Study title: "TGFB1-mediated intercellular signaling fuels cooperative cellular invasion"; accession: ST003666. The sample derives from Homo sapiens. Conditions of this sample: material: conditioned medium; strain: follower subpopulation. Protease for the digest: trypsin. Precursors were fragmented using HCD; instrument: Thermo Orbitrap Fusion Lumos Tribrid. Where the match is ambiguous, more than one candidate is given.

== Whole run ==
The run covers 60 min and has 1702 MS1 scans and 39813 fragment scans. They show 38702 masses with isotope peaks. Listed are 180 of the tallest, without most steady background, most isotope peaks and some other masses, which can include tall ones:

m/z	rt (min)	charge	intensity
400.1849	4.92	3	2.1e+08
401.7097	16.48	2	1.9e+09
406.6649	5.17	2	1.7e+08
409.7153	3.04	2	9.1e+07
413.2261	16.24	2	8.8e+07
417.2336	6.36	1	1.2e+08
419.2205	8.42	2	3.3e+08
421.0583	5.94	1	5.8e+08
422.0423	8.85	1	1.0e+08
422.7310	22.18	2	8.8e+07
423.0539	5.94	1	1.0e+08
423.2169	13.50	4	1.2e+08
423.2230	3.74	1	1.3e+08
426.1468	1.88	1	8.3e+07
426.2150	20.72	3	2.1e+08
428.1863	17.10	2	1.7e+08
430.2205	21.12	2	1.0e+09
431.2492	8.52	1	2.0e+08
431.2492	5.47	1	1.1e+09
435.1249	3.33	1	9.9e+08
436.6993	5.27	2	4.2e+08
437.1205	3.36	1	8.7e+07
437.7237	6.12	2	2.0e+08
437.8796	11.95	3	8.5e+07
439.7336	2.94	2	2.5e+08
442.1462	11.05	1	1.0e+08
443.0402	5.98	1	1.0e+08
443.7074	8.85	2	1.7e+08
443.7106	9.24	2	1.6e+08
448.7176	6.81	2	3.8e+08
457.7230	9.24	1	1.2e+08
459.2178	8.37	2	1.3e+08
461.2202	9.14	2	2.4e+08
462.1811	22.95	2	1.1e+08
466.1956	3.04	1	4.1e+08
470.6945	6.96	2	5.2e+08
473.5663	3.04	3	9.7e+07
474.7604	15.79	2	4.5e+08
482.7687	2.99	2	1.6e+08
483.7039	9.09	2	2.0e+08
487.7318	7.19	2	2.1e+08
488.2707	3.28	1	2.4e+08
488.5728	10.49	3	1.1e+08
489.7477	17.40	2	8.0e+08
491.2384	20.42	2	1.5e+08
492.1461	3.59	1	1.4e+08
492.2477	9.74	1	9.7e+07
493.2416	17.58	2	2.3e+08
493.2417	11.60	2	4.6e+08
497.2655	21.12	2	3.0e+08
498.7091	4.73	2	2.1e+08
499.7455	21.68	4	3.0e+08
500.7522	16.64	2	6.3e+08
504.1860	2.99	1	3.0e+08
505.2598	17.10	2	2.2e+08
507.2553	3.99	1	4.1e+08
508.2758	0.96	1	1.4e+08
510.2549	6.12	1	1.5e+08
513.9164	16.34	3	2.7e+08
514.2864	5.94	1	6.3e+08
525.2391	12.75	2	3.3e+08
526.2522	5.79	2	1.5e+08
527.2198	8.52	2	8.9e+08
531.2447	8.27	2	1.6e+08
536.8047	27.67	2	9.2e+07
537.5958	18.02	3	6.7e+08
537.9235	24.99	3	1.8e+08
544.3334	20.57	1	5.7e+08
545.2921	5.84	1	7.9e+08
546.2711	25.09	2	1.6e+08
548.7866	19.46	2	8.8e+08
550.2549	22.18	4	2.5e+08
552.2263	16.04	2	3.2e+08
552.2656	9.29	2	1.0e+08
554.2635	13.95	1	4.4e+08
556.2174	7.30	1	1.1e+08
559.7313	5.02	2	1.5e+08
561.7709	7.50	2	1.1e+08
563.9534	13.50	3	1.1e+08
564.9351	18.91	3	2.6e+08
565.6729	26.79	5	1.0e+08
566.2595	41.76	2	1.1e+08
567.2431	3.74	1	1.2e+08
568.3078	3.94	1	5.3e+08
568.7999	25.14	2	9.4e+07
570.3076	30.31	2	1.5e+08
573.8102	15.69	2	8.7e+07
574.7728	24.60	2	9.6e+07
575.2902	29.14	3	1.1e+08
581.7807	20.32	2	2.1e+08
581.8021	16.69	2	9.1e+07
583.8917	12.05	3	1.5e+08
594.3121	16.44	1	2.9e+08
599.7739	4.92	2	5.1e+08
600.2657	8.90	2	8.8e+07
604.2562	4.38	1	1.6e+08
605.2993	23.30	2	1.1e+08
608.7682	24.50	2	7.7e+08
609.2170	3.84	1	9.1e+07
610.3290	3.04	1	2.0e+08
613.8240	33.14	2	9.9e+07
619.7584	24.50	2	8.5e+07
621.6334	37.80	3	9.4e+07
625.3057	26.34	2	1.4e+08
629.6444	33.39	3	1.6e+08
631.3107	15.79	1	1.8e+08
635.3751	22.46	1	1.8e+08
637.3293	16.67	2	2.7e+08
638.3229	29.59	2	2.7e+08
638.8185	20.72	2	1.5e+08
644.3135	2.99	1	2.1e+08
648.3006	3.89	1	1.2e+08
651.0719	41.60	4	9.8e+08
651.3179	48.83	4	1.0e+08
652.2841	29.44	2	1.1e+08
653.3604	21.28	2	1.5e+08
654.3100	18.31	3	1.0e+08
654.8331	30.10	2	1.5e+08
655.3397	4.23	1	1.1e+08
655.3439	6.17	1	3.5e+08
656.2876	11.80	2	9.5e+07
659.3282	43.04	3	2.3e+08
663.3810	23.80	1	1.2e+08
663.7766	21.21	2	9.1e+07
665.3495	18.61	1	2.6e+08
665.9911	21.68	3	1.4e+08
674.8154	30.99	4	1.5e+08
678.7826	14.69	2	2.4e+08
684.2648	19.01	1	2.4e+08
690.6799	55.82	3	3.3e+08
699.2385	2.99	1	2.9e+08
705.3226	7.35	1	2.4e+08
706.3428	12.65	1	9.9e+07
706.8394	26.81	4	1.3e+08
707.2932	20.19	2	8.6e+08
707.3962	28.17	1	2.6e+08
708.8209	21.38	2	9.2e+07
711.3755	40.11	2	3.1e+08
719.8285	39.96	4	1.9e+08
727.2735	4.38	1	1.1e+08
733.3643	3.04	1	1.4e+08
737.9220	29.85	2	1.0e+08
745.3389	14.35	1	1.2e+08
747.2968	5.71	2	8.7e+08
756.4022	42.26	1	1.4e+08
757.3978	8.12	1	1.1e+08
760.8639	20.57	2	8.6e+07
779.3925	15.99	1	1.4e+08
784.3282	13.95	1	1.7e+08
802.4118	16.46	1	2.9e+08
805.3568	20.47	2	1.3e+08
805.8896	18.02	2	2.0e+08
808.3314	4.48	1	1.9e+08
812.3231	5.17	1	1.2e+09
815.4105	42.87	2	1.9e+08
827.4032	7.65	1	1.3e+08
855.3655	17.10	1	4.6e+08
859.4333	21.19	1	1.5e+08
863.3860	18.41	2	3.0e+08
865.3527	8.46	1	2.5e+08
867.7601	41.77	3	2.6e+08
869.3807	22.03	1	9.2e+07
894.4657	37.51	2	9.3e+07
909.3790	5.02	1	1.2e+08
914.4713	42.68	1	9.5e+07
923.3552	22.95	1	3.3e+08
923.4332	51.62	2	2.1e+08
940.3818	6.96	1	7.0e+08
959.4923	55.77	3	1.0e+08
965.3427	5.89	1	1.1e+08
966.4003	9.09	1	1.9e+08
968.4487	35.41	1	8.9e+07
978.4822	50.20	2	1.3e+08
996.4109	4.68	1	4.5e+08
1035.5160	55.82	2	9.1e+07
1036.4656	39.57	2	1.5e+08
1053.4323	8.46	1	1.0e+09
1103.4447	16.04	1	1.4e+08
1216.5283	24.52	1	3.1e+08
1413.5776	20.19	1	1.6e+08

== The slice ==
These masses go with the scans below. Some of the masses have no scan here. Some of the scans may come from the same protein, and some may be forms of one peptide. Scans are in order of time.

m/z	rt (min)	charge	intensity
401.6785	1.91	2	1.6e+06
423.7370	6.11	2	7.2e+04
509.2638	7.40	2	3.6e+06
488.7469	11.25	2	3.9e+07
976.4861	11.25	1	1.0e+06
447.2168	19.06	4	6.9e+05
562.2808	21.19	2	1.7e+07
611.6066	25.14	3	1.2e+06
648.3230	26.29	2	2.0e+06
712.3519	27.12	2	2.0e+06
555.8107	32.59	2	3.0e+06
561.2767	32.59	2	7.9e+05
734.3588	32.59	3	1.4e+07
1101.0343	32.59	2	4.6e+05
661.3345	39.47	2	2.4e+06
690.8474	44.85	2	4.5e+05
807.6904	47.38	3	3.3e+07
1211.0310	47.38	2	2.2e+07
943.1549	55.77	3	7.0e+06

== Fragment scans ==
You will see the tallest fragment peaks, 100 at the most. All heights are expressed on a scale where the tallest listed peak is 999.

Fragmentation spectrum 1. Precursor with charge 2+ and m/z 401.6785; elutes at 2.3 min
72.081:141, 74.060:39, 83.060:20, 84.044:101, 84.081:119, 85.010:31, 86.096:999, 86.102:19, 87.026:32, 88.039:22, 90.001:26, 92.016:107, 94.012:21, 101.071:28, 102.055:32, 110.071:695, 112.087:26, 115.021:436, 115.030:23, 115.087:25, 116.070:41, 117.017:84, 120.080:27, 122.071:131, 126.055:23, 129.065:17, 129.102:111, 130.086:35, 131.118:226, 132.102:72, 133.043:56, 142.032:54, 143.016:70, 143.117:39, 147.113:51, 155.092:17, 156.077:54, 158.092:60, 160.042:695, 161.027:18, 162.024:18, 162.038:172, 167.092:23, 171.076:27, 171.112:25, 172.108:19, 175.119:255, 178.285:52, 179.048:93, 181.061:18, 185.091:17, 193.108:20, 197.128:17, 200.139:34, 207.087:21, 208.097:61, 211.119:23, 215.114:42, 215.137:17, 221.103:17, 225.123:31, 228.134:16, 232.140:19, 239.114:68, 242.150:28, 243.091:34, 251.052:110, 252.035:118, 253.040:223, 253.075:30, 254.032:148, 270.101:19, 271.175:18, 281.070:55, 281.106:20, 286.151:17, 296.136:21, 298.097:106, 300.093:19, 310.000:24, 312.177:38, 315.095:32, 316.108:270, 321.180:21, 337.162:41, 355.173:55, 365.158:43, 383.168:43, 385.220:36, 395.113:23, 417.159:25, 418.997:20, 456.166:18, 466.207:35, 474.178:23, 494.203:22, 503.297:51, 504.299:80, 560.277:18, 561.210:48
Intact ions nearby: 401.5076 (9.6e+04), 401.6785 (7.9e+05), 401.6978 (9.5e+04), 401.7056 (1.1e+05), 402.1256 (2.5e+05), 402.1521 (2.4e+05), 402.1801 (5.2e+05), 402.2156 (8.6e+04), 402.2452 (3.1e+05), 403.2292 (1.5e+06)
Candidate peptides:
* LQSGTHC[+57.0215] (prob. 50%)
Labelled peaks: 179.048 [y1] | 316.108 [y2] | 417.159 [y3] | 474.178 [y4] | 561.210 [y5] | 281.106 [y5^2+] | 242.150 [b2] | 298.097 [y2-18] | 456.166 [y4-18] | 225.123 [b2-17] | 296.136 [int(GTH)] | 383.168 [int(SGTH)] | 74.060 [immonium T] | 84.044 [immonium Q-17] | 86.096 [immonium L/I] | 101.071 [immonium Q] | 110.071 [immonium H] | 133.043 [immonium C(cam)]

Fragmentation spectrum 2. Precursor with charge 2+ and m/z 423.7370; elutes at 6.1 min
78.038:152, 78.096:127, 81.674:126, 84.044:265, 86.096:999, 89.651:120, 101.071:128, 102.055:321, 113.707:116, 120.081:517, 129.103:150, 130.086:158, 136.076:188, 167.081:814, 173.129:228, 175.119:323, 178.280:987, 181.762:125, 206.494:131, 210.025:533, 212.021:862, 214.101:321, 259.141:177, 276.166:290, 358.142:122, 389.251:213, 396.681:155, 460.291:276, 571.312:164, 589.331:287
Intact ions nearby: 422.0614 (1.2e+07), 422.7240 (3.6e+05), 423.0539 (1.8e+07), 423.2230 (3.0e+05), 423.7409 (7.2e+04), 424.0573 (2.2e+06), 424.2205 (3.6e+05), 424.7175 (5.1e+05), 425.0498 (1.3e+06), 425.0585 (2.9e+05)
Candidate peptides:
* EIGSALTR (prob. 35%)
* KEEALTR (prob. 35%)
Labelled peaks (first sequence): 175.119 [y1] | 276.166 [y2] | 389.251 [y3] | 460.291 [y4] | 571.312 [b6] | 259.141 [y2-17] | 102.055 [a1] | 84.044 [immonium E-18] | 86.096 [immonium L/I]

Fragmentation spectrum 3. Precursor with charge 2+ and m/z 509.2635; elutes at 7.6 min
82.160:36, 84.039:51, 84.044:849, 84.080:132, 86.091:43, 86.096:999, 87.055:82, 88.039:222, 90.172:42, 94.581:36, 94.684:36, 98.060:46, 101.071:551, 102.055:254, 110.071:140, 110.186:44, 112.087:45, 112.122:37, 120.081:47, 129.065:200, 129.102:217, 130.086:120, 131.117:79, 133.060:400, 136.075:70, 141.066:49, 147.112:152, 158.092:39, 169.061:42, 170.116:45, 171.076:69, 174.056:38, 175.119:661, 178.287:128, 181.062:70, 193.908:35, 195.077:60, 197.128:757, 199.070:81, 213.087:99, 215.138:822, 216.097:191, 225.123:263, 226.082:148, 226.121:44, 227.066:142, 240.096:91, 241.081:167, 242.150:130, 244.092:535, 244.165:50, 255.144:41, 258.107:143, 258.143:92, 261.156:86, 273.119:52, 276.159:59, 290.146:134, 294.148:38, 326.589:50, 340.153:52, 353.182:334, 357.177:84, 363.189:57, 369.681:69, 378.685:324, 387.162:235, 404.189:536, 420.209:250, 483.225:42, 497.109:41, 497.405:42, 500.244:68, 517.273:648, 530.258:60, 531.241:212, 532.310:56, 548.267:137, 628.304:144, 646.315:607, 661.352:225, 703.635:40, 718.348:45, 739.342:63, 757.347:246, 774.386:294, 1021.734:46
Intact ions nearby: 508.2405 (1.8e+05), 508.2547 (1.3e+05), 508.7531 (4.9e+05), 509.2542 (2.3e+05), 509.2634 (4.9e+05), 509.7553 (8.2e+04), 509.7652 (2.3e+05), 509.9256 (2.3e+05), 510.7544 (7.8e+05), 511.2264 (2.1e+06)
Candidate peptides:
* DQLLQGSEK (prob. 99%)
Labelled peaks: 147.112 [y1] | 276.159 [y2] | 363.189 [y3] | 420.209 [y4] | 548.267 [y5] | 661.352 [y6] | 244.092 [b2] | 357.177 [b3] | 129.102 [y1-18] | 130.086 [y1-17] | 258.143 [y2-18] | 530.258 [y5-18] | 531.241 [y5-17] | 226.082 [b2-18] | 227.066 [b2-17] | 340.153 [b3-17] | 88.039 [a1] | 216.097 [a2] | 273.119 [int(QGS)] | 84.044 [immonium E-18] | 84.080 [immonium K-17] | 86.096 [immonium L/I] | 101.071 [immonium Q] | 102.055 [immonium E]

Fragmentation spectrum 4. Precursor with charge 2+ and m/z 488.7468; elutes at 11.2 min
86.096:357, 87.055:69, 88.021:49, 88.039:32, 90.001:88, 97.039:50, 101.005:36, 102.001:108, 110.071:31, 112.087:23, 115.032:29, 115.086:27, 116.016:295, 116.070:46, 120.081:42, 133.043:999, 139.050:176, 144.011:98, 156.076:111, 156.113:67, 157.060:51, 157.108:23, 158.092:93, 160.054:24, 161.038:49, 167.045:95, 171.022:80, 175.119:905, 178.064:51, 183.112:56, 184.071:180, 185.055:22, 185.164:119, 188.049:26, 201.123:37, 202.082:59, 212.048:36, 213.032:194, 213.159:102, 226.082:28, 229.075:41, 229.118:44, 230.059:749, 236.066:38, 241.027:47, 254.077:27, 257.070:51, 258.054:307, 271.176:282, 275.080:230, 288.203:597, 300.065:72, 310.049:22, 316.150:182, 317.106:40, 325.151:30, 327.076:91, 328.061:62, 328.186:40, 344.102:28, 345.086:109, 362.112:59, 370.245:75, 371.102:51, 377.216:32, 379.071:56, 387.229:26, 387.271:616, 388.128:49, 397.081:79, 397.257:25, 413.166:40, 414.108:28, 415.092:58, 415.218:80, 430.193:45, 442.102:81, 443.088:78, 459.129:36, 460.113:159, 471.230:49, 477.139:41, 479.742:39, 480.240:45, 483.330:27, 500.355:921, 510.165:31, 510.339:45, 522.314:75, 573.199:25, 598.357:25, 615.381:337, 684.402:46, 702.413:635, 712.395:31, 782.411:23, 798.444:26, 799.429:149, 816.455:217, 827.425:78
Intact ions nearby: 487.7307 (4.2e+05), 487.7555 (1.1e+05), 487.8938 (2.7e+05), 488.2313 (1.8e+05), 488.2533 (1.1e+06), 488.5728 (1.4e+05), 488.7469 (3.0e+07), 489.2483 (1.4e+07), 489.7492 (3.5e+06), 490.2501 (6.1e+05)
Candidate peptides:
* C[+57.0215]NSDLVIR (prob. 85%)
* C[+57.0215]NSDIVIR (prob. 10%)
Labelled peaks (first sequence): 175.119 [y1] | 288.203 [y2] | 387.271 [y3] | 500.355 [y4] | 615.381 [y5] | 702.413 [y6] | 816.455 [y7] | 275.080 [b2] | 362.112 [b3] | 477.139 [b4] | 157.108 [y1-18] | 158.092 [y1-17] | 271.176 [y2-17] | 370.245 [y3-17] | 483.330 [y4-17] | 598.357 [y5-17] | 684.402 [y6-18] | 798.444 [y7-18] | 799.429 [y7-17] | 257.070 [b2-18] | 258.054 [b2-17] | 344.102 [b3-18] | 345.086 [b3-17] | 459.129 [b4-18] | 460.113 [b4-17] | 573.199 [b5-17] | 133.043 [a1] | 479.742 [parent-18^2+] | 184.071 [int(NS-18)] | 185.164 [int(LV-28)] | 201.123 [int(DL-28)] | 202.082 [int(NS)] | 213.159 [int(LV)] | 229.118 [int(DL)] | 316.150 [int(SDL)] | 317.106 [int(NSD)] | 328.186 [int(DLV)] | 415.218 [int(SDLV)] | 430.193 [int(NSDL)] | 86.096 [immonium L/I] | 87.055 [immonium N] | 88.039 [immonium D] | 112.087 [immonium R-17] | 480.240 [parent-18^2+ isotope]

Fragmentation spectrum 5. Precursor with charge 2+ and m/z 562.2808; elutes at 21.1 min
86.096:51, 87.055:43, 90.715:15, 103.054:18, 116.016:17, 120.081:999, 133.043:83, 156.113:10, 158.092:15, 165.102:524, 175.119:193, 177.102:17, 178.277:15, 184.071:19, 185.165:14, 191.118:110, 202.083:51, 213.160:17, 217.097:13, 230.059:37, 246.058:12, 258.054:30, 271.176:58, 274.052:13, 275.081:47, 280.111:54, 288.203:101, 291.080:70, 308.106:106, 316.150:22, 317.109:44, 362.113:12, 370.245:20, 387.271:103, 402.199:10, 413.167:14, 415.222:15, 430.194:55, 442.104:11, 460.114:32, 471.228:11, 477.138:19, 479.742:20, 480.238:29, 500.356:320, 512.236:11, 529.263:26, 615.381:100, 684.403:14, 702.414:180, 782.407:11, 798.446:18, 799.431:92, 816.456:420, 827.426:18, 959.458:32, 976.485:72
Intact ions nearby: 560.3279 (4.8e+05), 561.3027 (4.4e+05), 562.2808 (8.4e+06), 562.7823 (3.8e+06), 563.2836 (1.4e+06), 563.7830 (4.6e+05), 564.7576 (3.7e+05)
Compared with scan 4, the neutral mass is about 147.07 Da heavier. Shared peaks include scan 4's y1, y2, y3, y4, y5, y6 and y7.
Candidate peptides:
* FC[+57.0215]NSDLVIR (prob. 85%)
* FC[+57.0215]NSDIVIR (prob. 10%)
Labelled peaks (first sequence): 175.119 [y1] | 288.203 [y2] | 387.271 [y3] | 500.356 [y4] | 615.381 [y5] | 702.414 [y6] | 816.456 [y7] | 976.485 [y8] | 308.106 [b2] | 158.092 [y1-17] | 271.176 [y2-17] | 370.245 [y3-17] | 684.403 [y6-18] | 798.446 [y7-18] | 799.431 [y7-17] | 959.458 [y8-17] | 479.742 [y8-18^2+] | 480.238 [y8-17^2+] | 280.111 [a2] | 184.071 [int(NS-18)] | 185.165 [int(LV-28)] | 202.083 [int(NS)] | 213.160 [int(LV)] | 275.081 [int(C[+57.0215]N)] | 316.150 [int(SDL)] | 317.109 [int(NSD)] | 362.113 [int(C[+57.0215]NS)] | 415.222 [int(SDLV)] | 430.194 [int(NSDL)] | 477.138 [int(C[+57.0215]NSD)] | 86.096 [immonium L/I] | 87.055 [immonium N] | 120.081 [immonium F] | 133.043 [immonium C(cam)]

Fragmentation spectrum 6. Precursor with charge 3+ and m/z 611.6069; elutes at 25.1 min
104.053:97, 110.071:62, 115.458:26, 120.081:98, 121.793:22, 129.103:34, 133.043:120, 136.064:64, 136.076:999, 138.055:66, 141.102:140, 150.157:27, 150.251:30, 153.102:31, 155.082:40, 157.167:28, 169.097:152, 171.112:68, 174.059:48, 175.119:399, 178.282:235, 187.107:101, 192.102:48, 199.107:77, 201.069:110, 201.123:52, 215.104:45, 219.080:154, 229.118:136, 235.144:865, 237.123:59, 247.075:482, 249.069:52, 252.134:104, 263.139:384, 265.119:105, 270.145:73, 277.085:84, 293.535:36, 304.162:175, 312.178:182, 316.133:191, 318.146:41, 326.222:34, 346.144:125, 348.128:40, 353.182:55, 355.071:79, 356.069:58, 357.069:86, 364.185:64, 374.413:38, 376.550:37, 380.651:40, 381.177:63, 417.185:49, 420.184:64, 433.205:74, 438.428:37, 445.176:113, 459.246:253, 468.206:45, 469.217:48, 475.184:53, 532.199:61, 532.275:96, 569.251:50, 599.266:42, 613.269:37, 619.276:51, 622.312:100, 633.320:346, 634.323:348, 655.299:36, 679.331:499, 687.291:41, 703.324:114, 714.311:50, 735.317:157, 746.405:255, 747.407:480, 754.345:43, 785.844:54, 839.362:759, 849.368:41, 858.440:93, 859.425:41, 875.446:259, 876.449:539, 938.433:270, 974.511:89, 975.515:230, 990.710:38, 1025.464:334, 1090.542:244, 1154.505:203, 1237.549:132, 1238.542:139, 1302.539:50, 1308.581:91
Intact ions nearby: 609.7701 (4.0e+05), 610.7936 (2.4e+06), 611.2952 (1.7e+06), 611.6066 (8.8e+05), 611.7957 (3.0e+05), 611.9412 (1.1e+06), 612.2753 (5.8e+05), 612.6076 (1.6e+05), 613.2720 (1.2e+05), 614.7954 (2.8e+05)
Candidate peptides:
* VYTPAM[+15.9949]ESVC[+57.0215]GYFHR (prob. 98%)
Labelled peaks: 175.119 [y1] | 312.178 [y2] | 459.246 [y3] | 622.312 [y4] | 679.331 [y5] | 839.362 [y6] | 420.184 [y6^2+] | 938.433 [y7] | 1025.464 [y8] | 735.317 [y12^2+] | 785.844 [y13^2+] | 263.139 [b2] | 364.185 [b3] | 532.275 [b5] | 1237.549 [y10-64] | 1308.581 [y11-64] | 703.324 [y12-64^2+] | 235.144 [a2] | 141.102 [int(PA-28)] | 169.097 [int(PA)] | 171.112 [int(TP-28)] | 187.107 [int(SV)] | 199.107 [int(TP)] | 219.080 [int(AM[+15.9949])] | 237.123 [int(YT-28)] | 252.134 [int(TPA-18)] | 265.119 [int(YT)] | 270.145 [int(TPA)] | 277.085 [int(M[+15.9949]E)] | 316.133 [int(PAM[+15.9949])] | 433.205 [int(YTPA)] | 445.176 [int(PAM[+15.9949]E)] | 104.053 [immonium M] | 110.071 [immonium H] | 120.081 [immonium F] | 133.043 [immonium C(cam)] | 136.076 [immonium Y] | 1238.542 [y10-64 isotope]

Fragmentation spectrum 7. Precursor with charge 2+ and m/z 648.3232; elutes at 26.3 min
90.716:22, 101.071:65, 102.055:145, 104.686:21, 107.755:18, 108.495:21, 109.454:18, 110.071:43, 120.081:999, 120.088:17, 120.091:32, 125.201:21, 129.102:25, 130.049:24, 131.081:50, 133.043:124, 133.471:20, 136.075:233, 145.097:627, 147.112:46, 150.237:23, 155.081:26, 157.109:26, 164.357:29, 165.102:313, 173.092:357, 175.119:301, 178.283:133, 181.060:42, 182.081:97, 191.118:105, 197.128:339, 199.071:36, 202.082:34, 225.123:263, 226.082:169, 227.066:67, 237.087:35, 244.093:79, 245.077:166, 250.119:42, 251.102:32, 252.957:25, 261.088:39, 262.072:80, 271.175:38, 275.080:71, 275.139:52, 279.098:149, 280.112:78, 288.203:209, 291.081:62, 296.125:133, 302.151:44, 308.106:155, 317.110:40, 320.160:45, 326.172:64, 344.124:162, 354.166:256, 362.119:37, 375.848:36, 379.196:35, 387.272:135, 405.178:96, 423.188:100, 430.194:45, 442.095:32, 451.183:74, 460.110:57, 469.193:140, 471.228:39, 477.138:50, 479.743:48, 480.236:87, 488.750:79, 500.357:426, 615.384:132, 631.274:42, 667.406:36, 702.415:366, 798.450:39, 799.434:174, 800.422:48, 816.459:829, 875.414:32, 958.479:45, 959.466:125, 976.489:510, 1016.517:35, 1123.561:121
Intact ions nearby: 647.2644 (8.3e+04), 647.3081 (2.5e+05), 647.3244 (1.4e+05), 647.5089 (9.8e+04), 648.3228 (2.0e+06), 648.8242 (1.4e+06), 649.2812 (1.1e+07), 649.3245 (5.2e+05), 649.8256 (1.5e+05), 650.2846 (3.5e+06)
Compared with scan 5, the neutral mass is about 172.08 Da heavier. The peaks in common include scan 5's y1, y2, y3, y4, y5, y6, y7 and y8.
Candidate peptides:
* TAFC[+57.0215]NSDLVIR (prob. 99%)
Labelled peaks: 175.119 [y1] | 288.203 [y2] | 387.272 [y3] | 500.357 [y4] | 615.384 [y5] | 702.415 [y6] | 816.459 [y7] | 976.489 [y8] | 488.750 [y8^2+] | 1123.561 [y9] | 173.092 [b2] | 320.160 [b3] | 157.109 [y1-18] | 271.175 [y2-17] | 798.450 [y7-18] | 799.434 [y7-17] | 958.479 [y8-18] | 959.466 [y8-17] | 479.743 [y8-18^2+] | 480.236 [y8-17^2+] | 155.081 [b2-18] | 302.151 [b3-18] | 145.097 [a2] | 202.082 [int(NS)] | 275.080 [int(C[+57.0215]N)] | 280.112 [int(FC[+57.0215]-28)] | 308.106 [int(FC[+57.0215])] | 317.110 [int(NSD)] | 430.194 [int(NSDL)] | 477.138 [int(C[+57.0215]NSD)] | 120.081 [immonium F] | 133.043 [immonium C(cam)]

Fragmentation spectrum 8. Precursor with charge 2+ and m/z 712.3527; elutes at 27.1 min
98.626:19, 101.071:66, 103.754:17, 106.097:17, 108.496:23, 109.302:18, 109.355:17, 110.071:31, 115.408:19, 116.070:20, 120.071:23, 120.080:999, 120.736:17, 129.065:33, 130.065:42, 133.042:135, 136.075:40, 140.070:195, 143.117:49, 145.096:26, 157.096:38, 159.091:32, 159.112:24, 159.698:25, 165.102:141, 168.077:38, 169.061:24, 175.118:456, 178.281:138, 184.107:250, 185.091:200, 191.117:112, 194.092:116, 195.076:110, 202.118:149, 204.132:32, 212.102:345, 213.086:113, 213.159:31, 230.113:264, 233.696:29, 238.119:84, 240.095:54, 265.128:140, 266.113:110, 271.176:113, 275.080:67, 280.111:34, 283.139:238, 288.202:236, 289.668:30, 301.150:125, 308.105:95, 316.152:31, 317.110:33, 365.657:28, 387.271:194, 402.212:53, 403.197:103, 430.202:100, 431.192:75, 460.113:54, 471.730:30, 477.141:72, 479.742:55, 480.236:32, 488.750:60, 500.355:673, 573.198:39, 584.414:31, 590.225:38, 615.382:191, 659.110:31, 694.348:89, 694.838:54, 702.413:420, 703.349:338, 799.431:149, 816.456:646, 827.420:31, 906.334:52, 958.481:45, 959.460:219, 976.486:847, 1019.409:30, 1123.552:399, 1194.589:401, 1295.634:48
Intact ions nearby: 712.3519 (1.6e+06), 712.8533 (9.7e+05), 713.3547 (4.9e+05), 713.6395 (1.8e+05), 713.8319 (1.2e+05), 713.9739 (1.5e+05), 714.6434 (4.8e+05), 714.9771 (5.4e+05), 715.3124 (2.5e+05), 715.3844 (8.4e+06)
Compared with scan 7, this peptide measures about 128.06 Da heavier. The peaks in common include that scan's y3, y4, y5, y6, y7, y8, y8^2+ and y9. Moved by the same mass: scan 7's b2 to 301.150 (b3 here).
Candidate peptides:
* QTAFC[+57.0215]NSDLVIR (prob. 99%)
Labelled peaks: 175.118 [y1] | 288.202 [y2] | 387.271 [y3] | 500.355 [y4] | 615.382 [y5] | 702.413 [y6] | 816.456 [y7] | 976.486 [y8] | 488.750 [y8^2+] | 1123.552 [y9] | 1194.589 [y10] | 1295.634 [y11] | 230.113 [b2] | 301.150 [b3] | 271.176 [y2-17] | 799.431 [y7-17] | 958.481 [y8-18] | 959.460 [y8-17] | 479.742 [y8-18^2+] | 480.236 [y8-17^2+] | 212.102 [b2-18] | 213.086 [b2-17] | 283.139 [b3-18] | 431.192 [b4-17] | 906.334 [b8-18] | 101.071 [a1] | 202.118 [a2] | 703.349 [parent-18^2+] | 213.159 [int(LV)] | 275.080 [int(C[+57.0215]N)] | 280.111 [int(FC[+57.0215]-28)] | 308.105 [int(FC[+57.0215])] | 316.152 [int(SDL)] | 317.110 [int(NSD)] | 477.141 [int(C[+57.0215]NSD)] | 120.080 [immonium F] | 133.042 [immonium C(cam)]

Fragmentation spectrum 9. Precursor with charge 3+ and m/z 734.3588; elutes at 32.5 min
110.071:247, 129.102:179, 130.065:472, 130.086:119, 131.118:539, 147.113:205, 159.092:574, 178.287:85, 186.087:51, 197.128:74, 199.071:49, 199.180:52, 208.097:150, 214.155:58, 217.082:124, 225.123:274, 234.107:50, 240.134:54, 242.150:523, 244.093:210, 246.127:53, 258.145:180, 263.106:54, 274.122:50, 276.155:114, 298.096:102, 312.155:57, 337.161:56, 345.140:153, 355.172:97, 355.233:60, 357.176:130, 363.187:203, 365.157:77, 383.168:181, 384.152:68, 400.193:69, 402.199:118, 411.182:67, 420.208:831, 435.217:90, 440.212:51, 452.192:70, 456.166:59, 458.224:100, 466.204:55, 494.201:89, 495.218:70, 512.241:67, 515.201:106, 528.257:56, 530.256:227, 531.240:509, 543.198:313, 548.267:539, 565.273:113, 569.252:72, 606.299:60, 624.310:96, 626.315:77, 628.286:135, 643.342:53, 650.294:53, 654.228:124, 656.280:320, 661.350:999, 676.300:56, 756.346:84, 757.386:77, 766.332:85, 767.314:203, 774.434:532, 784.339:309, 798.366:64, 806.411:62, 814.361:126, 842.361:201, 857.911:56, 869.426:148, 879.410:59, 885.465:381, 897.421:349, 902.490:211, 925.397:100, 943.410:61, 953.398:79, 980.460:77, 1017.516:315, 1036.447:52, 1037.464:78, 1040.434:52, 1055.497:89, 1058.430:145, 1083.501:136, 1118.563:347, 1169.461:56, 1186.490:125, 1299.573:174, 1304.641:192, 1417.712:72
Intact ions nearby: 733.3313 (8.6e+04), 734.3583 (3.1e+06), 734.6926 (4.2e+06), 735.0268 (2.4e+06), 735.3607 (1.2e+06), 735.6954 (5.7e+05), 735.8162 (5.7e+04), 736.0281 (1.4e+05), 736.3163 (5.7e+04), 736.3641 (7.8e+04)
Relative to scan 3, the neutral mass is about 1183.54 Da heavier. The peaks in common include scan 3's y1, y2, y3, y4, y5 and y6.
Candidate peptides:
* LQSGTHC[+57.0215]LWTDQLLQGSEK (prob. 99%)
Labelled peaks: 147.113 [y1] | 276.155 [y2] | 363.187 [y3] | 420.208 [y4] | 548.267 [y5] | 661.350 [y6] | 774.434 [y7] | 902.490 [y8] | 1017.516 [y9] | 1118.563 [y10] | 1304.641 [y11] | 1417.712 [y12] | 857.911 [y14^2+] | 980.460 [y17^2+] | 242.150 [b2] | 624.310 [b6] | 784.339 [b7] | 897.421 [b8] | 1083.501 [b9] | 1299.573 [b11] | 650.294 [b11^2+] | 129.102 [y1-18] | 130.086 [y1-17] | 258.145 [y2-18] | 402.199 [y4-18] | 530.256 [y5-18] | 531.240 [y5-17] | 643.342 [y6-18] | 885.465 [y8-17] | 225.123 [b2-17] | 312.155 [b3-17] | 606.299 [b6-18] | 766.332 [b7-18] | 767.314 [b7-17] | 879.410 [b8-18] | 440.212 [b8-18^2+] | 214.155 [a2] | 756.346 [a7] | 869.426 [a8] | 186.087 [int(QG)] | 199.071 [int(TD-18)] | 217.082 [int(TD)] | 244.093 [int(DQ)] | 246.127 [int(C[+57.0215]L-28)] | 274.122 [int(C[+57.0215]L)] | 298.096 [int(HC[+57.0215])] | 345.140 [int(TDQ)] | 355.233 [int(QLL)] | 357.176 [int(DQL)] | 383.168 [int(SGTH)] | 411.182 [int(HC[+57.0215]L)] | 456.166 [int(GTHC[+57.0215])] | 458.224 [int(TDQL)] | 110.071 [immonium H] | 159.092 [immonium W]

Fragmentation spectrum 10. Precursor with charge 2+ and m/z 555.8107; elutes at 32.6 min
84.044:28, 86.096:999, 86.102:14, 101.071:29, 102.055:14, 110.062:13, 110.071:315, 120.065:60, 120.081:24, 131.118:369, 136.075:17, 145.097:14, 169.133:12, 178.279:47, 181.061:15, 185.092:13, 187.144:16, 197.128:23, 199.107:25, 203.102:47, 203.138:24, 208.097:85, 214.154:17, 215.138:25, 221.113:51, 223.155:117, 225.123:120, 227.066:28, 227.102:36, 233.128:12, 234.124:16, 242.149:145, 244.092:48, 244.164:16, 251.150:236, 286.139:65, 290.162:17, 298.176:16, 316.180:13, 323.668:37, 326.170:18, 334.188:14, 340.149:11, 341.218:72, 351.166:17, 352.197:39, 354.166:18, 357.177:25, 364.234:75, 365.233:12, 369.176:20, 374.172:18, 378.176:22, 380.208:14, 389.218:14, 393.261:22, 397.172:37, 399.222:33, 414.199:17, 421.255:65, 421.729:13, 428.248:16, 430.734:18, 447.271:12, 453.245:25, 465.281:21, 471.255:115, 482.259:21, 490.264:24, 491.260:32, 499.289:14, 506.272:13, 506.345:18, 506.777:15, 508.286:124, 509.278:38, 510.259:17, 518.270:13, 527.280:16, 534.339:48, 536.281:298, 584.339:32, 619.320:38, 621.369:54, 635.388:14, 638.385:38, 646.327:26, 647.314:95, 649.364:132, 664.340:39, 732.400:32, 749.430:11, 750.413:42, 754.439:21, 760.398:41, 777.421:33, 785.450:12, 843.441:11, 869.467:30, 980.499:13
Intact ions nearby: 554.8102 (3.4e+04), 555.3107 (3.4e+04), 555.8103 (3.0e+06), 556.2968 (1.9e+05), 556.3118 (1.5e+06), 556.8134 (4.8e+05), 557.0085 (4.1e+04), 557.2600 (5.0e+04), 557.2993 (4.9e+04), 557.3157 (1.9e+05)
Candidate peptides:
* LQDGLLHITT (prob. 99%)
Labelled peaks: 120.065 [y1] | 221.113 [y2] | 471.255 [y4] | 584.339 [y5] | 754.439 [y7] | 869.467 [y8] | 242.149 [b2] | 357.177 [b3] | 414.199 [b4] | 527.280 [b5] | 777.421 [b7] | 389.218 [b7^2+] | 102.055 [y1-18] | 203.102 [y2-18] | 453.245 [y4-18] | 980.499 [y9-17] | 490.264 [y9-18^2+] | 225.123 [b2-17] | 340.149 [b3-17] | 397.172 [b4-17] | 509.278 [b5-18] | 510.259 [b5-17] | 760.398 [b7-17] | 380.208 [b7-18^2+] | 214.154 [a2] | 499.289 [a5] | 749.430 [a7] | 187.144 [int(IT-28)] | 197.128 [int(IT-18)] | 215.138 [int(IT)] | 223.155 [int(LH-28)] | 244.092 [int(QD)] | 251.150 [int(LH)] | 286.139 [int(DGL)] | 334.188 [int(HIT-18)] | 352.197 [int(HIT)] | 364.234 [int(LLH)] | 399.222 [int(DGLL)] | 421.255 [int(GLLH)] | 465.281 [int(LHIT)] | 84.044 [immonium Q-17] | 86.096 [immonium L/I] | 101.071 [immonium Q] | 110.071 [immonium H]

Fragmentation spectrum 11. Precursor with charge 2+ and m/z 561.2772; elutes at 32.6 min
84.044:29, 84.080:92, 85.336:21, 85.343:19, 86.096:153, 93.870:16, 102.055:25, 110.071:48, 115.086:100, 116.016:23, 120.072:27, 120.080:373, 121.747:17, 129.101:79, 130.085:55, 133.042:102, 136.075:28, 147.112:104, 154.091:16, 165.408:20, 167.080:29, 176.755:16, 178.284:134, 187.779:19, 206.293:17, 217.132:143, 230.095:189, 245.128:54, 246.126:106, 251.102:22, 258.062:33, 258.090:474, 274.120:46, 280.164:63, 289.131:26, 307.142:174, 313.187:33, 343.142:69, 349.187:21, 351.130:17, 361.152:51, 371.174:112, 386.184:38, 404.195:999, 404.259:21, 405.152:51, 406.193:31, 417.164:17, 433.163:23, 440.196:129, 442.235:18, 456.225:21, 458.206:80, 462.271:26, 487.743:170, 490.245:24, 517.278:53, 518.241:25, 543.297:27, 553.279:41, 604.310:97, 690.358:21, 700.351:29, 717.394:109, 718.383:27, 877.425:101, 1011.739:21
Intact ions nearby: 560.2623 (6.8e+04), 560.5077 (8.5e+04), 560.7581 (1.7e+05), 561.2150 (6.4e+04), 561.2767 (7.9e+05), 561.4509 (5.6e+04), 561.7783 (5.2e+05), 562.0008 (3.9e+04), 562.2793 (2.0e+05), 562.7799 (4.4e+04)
Candidate peptides:
* FPC[+57.0215]LSIPC[+57.0215]K (prob. 99%)
Labelled peaks: 147.112 [y1] | 307.142 [y2] | 404.195 [y3] | 517.278 [y4] | 604.310 [y5] | 717.394 [y6] | 877.425 [y7] | 487.743 [y8^2+] | 245.128 [b2] | 518.241 [b4] | 129.101 [y1-18] | 130.085 [y1-17] | 289.131 [y2-18] | 386.184 [y3-18] | 700.351 [b6-18] | 217.132 [a2] | 490.245 [a4] | 230.095 [int(PC[+57.0215]-28)] | 246.126 [int(C[+57.0215]L-28)] | 258.090 [int(PC[+57.0215])] | 274.120 [int(C[+57.0215]L)] | 343.142 [int(C[+57.0215]LS-18)] | 361.152 [int(C[+57.0215]LS)] | 371.174 [int(PC[+57.0215]L)] | 458.206 [int(PC[+57.0215]LS)] | 84.080 [immonium K-17] | 86.096 [immonium L/I] | 120.080 [immonium F] | 133.042 [immonium C(cam)]

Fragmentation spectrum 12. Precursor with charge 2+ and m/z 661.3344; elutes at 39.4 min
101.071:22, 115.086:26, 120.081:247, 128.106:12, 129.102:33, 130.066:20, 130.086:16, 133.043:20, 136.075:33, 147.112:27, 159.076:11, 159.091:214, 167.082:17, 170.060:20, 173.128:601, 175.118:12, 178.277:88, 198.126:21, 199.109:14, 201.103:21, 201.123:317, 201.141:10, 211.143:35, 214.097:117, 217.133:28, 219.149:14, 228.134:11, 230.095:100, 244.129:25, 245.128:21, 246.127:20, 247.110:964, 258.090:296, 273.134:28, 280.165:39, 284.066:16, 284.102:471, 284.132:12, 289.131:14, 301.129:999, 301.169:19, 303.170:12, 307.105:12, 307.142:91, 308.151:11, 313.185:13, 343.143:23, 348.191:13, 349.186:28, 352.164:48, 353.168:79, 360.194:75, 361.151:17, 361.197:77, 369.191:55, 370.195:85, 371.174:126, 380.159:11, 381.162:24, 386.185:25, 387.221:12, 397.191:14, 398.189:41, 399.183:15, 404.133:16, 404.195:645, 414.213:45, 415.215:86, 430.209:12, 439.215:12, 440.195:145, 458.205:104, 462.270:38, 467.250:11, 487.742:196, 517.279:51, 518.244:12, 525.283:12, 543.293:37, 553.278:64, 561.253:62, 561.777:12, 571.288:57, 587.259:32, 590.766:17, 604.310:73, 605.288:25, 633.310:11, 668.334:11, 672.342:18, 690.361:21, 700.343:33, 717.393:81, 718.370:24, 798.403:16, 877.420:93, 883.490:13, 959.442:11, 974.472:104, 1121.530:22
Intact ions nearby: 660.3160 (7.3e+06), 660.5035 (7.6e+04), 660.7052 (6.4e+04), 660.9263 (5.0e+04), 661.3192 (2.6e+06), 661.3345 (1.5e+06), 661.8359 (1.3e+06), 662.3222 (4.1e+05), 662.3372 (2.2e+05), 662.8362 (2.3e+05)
Compared with scan 11, this peptide measures about 200.11 Da heavier. Recurring here: scan 11's y1, y2, y3, y4, y5, y6, y7 and y8^2+.
Candidate peptides:
* TVFPC[+57.0215]LSIPC[+57.0215]K (prob. 99%)
Labelled peaks: 147.112 [y1] | 307.142 [y2] | 404.195 [y3] | 517.279 [y4] | 604.310 [y5] | 717.393 [y6] | 877.420 [y7] | 439.215 [y7^2+] | 974.472 [y8] | 487.742 [y8^2+] | 201.123 [b2] | 348.191 [b3] | 129.102 [y1-18] | 130.086 [y1-17] | 289.131 [y2-18] | 386.185 [y3-18] | 430.209 [y7-18^2+] | 587.259 [b5-18] | 700.343 [b6-18] | 173.128 [a2] | 343.143 [int(C[+57.0215]LS-18)] | 361.151 [int(C[+57.0215]LS)] | 371.174 [int(PC[+57.0215]L)] | 458.205 [int(PC[+57.0215]LS)] | 518.244 [int(FPC[+57.0215]L)] | 571.288 [int(PC[+57.0215]LSI)] | 120.081 [immonium F] | 133.043 [immonium C(cam)]

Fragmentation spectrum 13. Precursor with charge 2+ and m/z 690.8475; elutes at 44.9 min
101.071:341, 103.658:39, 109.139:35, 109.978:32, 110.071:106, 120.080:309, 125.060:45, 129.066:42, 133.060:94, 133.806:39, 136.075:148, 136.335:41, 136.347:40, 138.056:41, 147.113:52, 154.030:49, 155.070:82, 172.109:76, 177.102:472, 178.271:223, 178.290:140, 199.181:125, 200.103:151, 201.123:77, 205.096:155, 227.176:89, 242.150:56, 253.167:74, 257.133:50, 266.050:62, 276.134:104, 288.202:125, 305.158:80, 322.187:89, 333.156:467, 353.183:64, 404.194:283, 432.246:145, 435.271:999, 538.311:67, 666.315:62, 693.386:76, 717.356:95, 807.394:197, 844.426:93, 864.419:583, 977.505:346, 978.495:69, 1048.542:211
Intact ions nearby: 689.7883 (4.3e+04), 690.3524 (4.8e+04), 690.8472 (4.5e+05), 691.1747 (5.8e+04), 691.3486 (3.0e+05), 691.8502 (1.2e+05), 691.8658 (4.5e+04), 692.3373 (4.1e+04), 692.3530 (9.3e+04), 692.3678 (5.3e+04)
Candidate peptides:
* GFQALGDAADIRF (prob. 99%)
Labelled peaks: 322.187 [y2] | 435.271 [y3] | 807.394 [y7] | 864.419 [y8] | 977.505 [y9] | 1048.542 [y10] | 205.096 [b2] | 333.156 [b3] | 404.194 [b4] | 177.102 [a2] | 305.158 [a3] | 172.109 [int(QA-28)] | 200.103 [int(QA)] | 242.150 [int(ALG)] | 276.134 [int(FQ)] | 101.071 [immonium Q] | 120.080 [immonium F]

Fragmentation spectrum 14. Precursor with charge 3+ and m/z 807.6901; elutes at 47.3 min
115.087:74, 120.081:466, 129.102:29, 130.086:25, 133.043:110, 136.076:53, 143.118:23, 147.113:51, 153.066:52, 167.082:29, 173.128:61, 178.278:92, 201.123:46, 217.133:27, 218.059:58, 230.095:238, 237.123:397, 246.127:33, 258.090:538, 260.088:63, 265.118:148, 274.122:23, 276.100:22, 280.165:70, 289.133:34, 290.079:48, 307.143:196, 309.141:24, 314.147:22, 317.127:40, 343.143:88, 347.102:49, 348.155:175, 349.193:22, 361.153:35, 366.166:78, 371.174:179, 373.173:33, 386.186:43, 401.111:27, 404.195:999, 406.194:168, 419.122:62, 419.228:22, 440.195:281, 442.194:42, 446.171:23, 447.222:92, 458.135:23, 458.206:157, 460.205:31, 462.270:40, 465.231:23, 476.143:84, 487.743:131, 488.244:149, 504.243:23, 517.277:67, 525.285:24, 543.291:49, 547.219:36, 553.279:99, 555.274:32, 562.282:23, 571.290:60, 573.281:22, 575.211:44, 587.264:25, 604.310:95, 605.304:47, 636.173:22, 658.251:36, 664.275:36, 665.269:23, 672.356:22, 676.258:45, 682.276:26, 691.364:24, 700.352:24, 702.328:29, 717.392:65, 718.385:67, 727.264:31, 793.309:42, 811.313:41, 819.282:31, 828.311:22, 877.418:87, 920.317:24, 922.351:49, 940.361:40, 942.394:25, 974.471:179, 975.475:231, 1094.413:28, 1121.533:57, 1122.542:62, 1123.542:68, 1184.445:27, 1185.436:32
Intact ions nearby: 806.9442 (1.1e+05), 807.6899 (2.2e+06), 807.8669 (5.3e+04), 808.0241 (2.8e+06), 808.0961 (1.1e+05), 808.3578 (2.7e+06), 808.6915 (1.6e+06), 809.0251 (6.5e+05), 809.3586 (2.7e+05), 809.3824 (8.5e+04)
Relative to scan 12, the neutral mass is about 1099.39 Da heavier. Recurring here: scan 12's y2, y3, y4, y5, y6, y7, y8 and y8^2+.
Candidate peptides:
* TYTVGC[+57.0215]EEC[+57.0215]TVFPC[+57.0215]LSIPC[+57.0215]K (prob. 99%)
Labelled peaks: 147.113 [y1] | 307.143 [y2] | 404.195 [y3] | 517.277 [y4] | 604.310 [y5] | 717.392 [y6] | 877.418 [y7] | 974.471 [y8] | 487.743 [y8^2+] | 1121.533 [y9] | 265.118 [b2] | 366.166 [b3] | 465.231 [b4] | 682.276 [b6] | 811.313 [b7] | 940.361 [b8] | 129.102 [y1-18] | 130.086 [y1-17] | 289.133 [y2-18] | 386.186 [y3-18] | 700.352 [y6-17] | 348.155 [b3-18] | 447.222 [b4-18] | 504.243 [b5-18] | 664.275 [b6-18] | 793.309 [b7-18] | 922.351 [b8-18] | 237.123 [a2] | 173.128 [int(TV-28)] | 201.123 [int(TV)] | 218.059 [int(GC[+57.0215])] | 230.095 [int(PC[+57.0215]-28)] | 246.127 [int(C[+57.0215]L-28)] | 258.090 [int(PC[+57.0215])] | 274.122 [int(C[+57.0215]L)] | 290.079 [int(C[+57.0215]E)] | 317.127 [int(VGC[+57.0215])] | 343.143 [int(C[+57.0215]TV-18)] | 347.102 [int(GC[+57.0215]E)] | 361.153 [int(C[+57.0215]TV)] | 371.174 [int(PC[+57.0215]L)] | 401.111 [int(C[+57.0215]EE-18)] | 419.122 [int(C[+57.0215]EE)] | 446.171 [int(VGC[+57.0215]E)] | 458.206 [int(PC[+57.0215]LS)] | 476.143 [int(GC[+57.0215]EE)] | 571.290 [int(PC[+57.0215]LSI)] | 120.081 [immonium F] | 133.043 [immonium C(cam)] | 136.076 [immonium Y] | 488.244 [y8^2+ isotope] | 1122.542 [y9 isotope] | 1123.542 [y9 2nd isotope]

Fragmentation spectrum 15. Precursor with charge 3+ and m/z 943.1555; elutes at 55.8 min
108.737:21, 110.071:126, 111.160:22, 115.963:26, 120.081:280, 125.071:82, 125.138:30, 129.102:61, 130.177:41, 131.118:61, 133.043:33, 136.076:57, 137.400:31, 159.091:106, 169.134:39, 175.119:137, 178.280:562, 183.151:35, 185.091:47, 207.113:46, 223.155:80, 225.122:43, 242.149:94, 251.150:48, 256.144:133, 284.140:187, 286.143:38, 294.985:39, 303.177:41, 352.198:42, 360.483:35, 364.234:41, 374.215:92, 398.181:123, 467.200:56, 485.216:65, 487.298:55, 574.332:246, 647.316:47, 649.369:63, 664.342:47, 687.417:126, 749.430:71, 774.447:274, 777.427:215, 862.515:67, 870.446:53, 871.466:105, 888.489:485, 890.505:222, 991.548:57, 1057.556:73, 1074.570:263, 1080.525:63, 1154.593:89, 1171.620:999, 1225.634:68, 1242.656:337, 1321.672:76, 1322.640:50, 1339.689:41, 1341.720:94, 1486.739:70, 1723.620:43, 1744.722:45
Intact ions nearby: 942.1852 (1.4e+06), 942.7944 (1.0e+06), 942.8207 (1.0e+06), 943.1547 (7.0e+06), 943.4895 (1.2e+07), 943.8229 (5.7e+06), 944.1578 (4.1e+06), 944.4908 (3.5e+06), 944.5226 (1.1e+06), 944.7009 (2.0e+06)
Candidate peptides:
* LQDGLLHITTC[+57.0215]SFVAPWNSLSLAQR (prob. 90%)
* LQDGLHLITTC[+57.0215]SFVAPWNSLSLAQR (prob. 5%)
Labelled peaks (first sequence): 175.119 [y1] | 303.177 [y2] | 374.215 [y3] | 487.298 [y4] | 574.332 [y5] | 687.417 [y6] | 774.447 [y7] | 888.489 [y8] | 1074.570 [y9] | 1171.620 [y10] | 1242.656 [y11] | 1341.720 [y12] | 242.149 [b2] | 777.427 [b7] | 890.505 [b8] | 991.548 [b9] | 1486.739 [b13] | 871.466 [y8-17] | 1154.593 [y10-17] | 1225.634 [y11-17] | 225.122 [b2-17] | 1321.672 [b12-18] | 1322.640 [b12-17] | 749.430 [a7] | 862.515 [a8] | 223.155 [int(LH-28)] | 251.150 [int(LH)] | 256.144 [int(PW-28)] | 284.140 [int(PW)] | 352.198 [int(HIT)] | 364.234 [int(LLH)] | 398.181 [int(PWN)] | 485.216 [int(PWNS)] | 110.071 [immonium H] | 120.081 [immonium F] | 133.043 [immonium C(cam)] | 159.091 [immonium W]

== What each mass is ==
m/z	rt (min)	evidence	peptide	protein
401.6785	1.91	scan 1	LQSGTHC[+57.0215] (only a guess)	TIMP1, if the peptide is right
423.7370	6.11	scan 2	EIGSALTR (only a guess)	-
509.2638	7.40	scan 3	DQLLQGSEK	TIMP1
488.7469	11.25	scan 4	C[+57.0215]NSDLVIR	TIMP1 (or a close relative)
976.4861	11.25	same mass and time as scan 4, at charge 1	C[+57.0215]NSDLVIR	TIMP1 (or a close relative)
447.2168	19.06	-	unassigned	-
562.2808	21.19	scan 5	FC[+57.0215]NSDLVIR	TIMP1 (or a close relative)
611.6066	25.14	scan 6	VYTPAM[+15.9949]ESVC[+57.0215]GYFHR	TIMP1
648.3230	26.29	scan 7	TAFC[+57.0215]NSDLVIR	TIMP1
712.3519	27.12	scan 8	QTAFC[+57.0215]NSDLVIR	TIMP1
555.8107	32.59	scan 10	LQDGLLHITT	TIMP1
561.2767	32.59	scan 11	FPC[+57.0215]LSIPC[+57.0215]K	TIMP1
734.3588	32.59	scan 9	LQSGTHC[+57.0215]LWTDQLLQGSEK	TIMP1
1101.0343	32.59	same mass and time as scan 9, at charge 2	LQSGTHC[+57.0215]LWTDQLLQGSEK	TIMP1
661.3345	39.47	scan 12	TVFPC[+57.0215]LSIPC[+57.0215]K	TIMP1
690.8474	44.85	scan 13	GFQALGDAADIRF	TIMP1
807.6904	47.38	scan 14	TYTVGC[+57.0215]EEC[+57.0215]TVFPC[+57.0215]LSIPC[+57.0215]K	TIMP1
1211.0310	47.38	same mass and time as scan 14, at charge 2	TYTVGC[+57.0215]EEC[+57.0215]TVFPC[+57.0215]LSIPC[+57.0215]K	TIMP1
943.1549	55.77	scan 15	LQDGLLHITTC[+57.0215]SFVAPWNSLSLAQR	TIMP1

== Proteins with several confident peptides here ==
- Scans 3, 4, 5, 6, 7, 8, 9, 10, 11, 12, 13, 14 and 15: 13 peptides of Metalloproteinase inhibitor 1 (TIMP1, P01033). These scans cover residues 32-43, 71-98, 112-136 and 142-180 of its 207 residues. 2 of the peptides could also come from a close relative. Scan 1 may belong here too.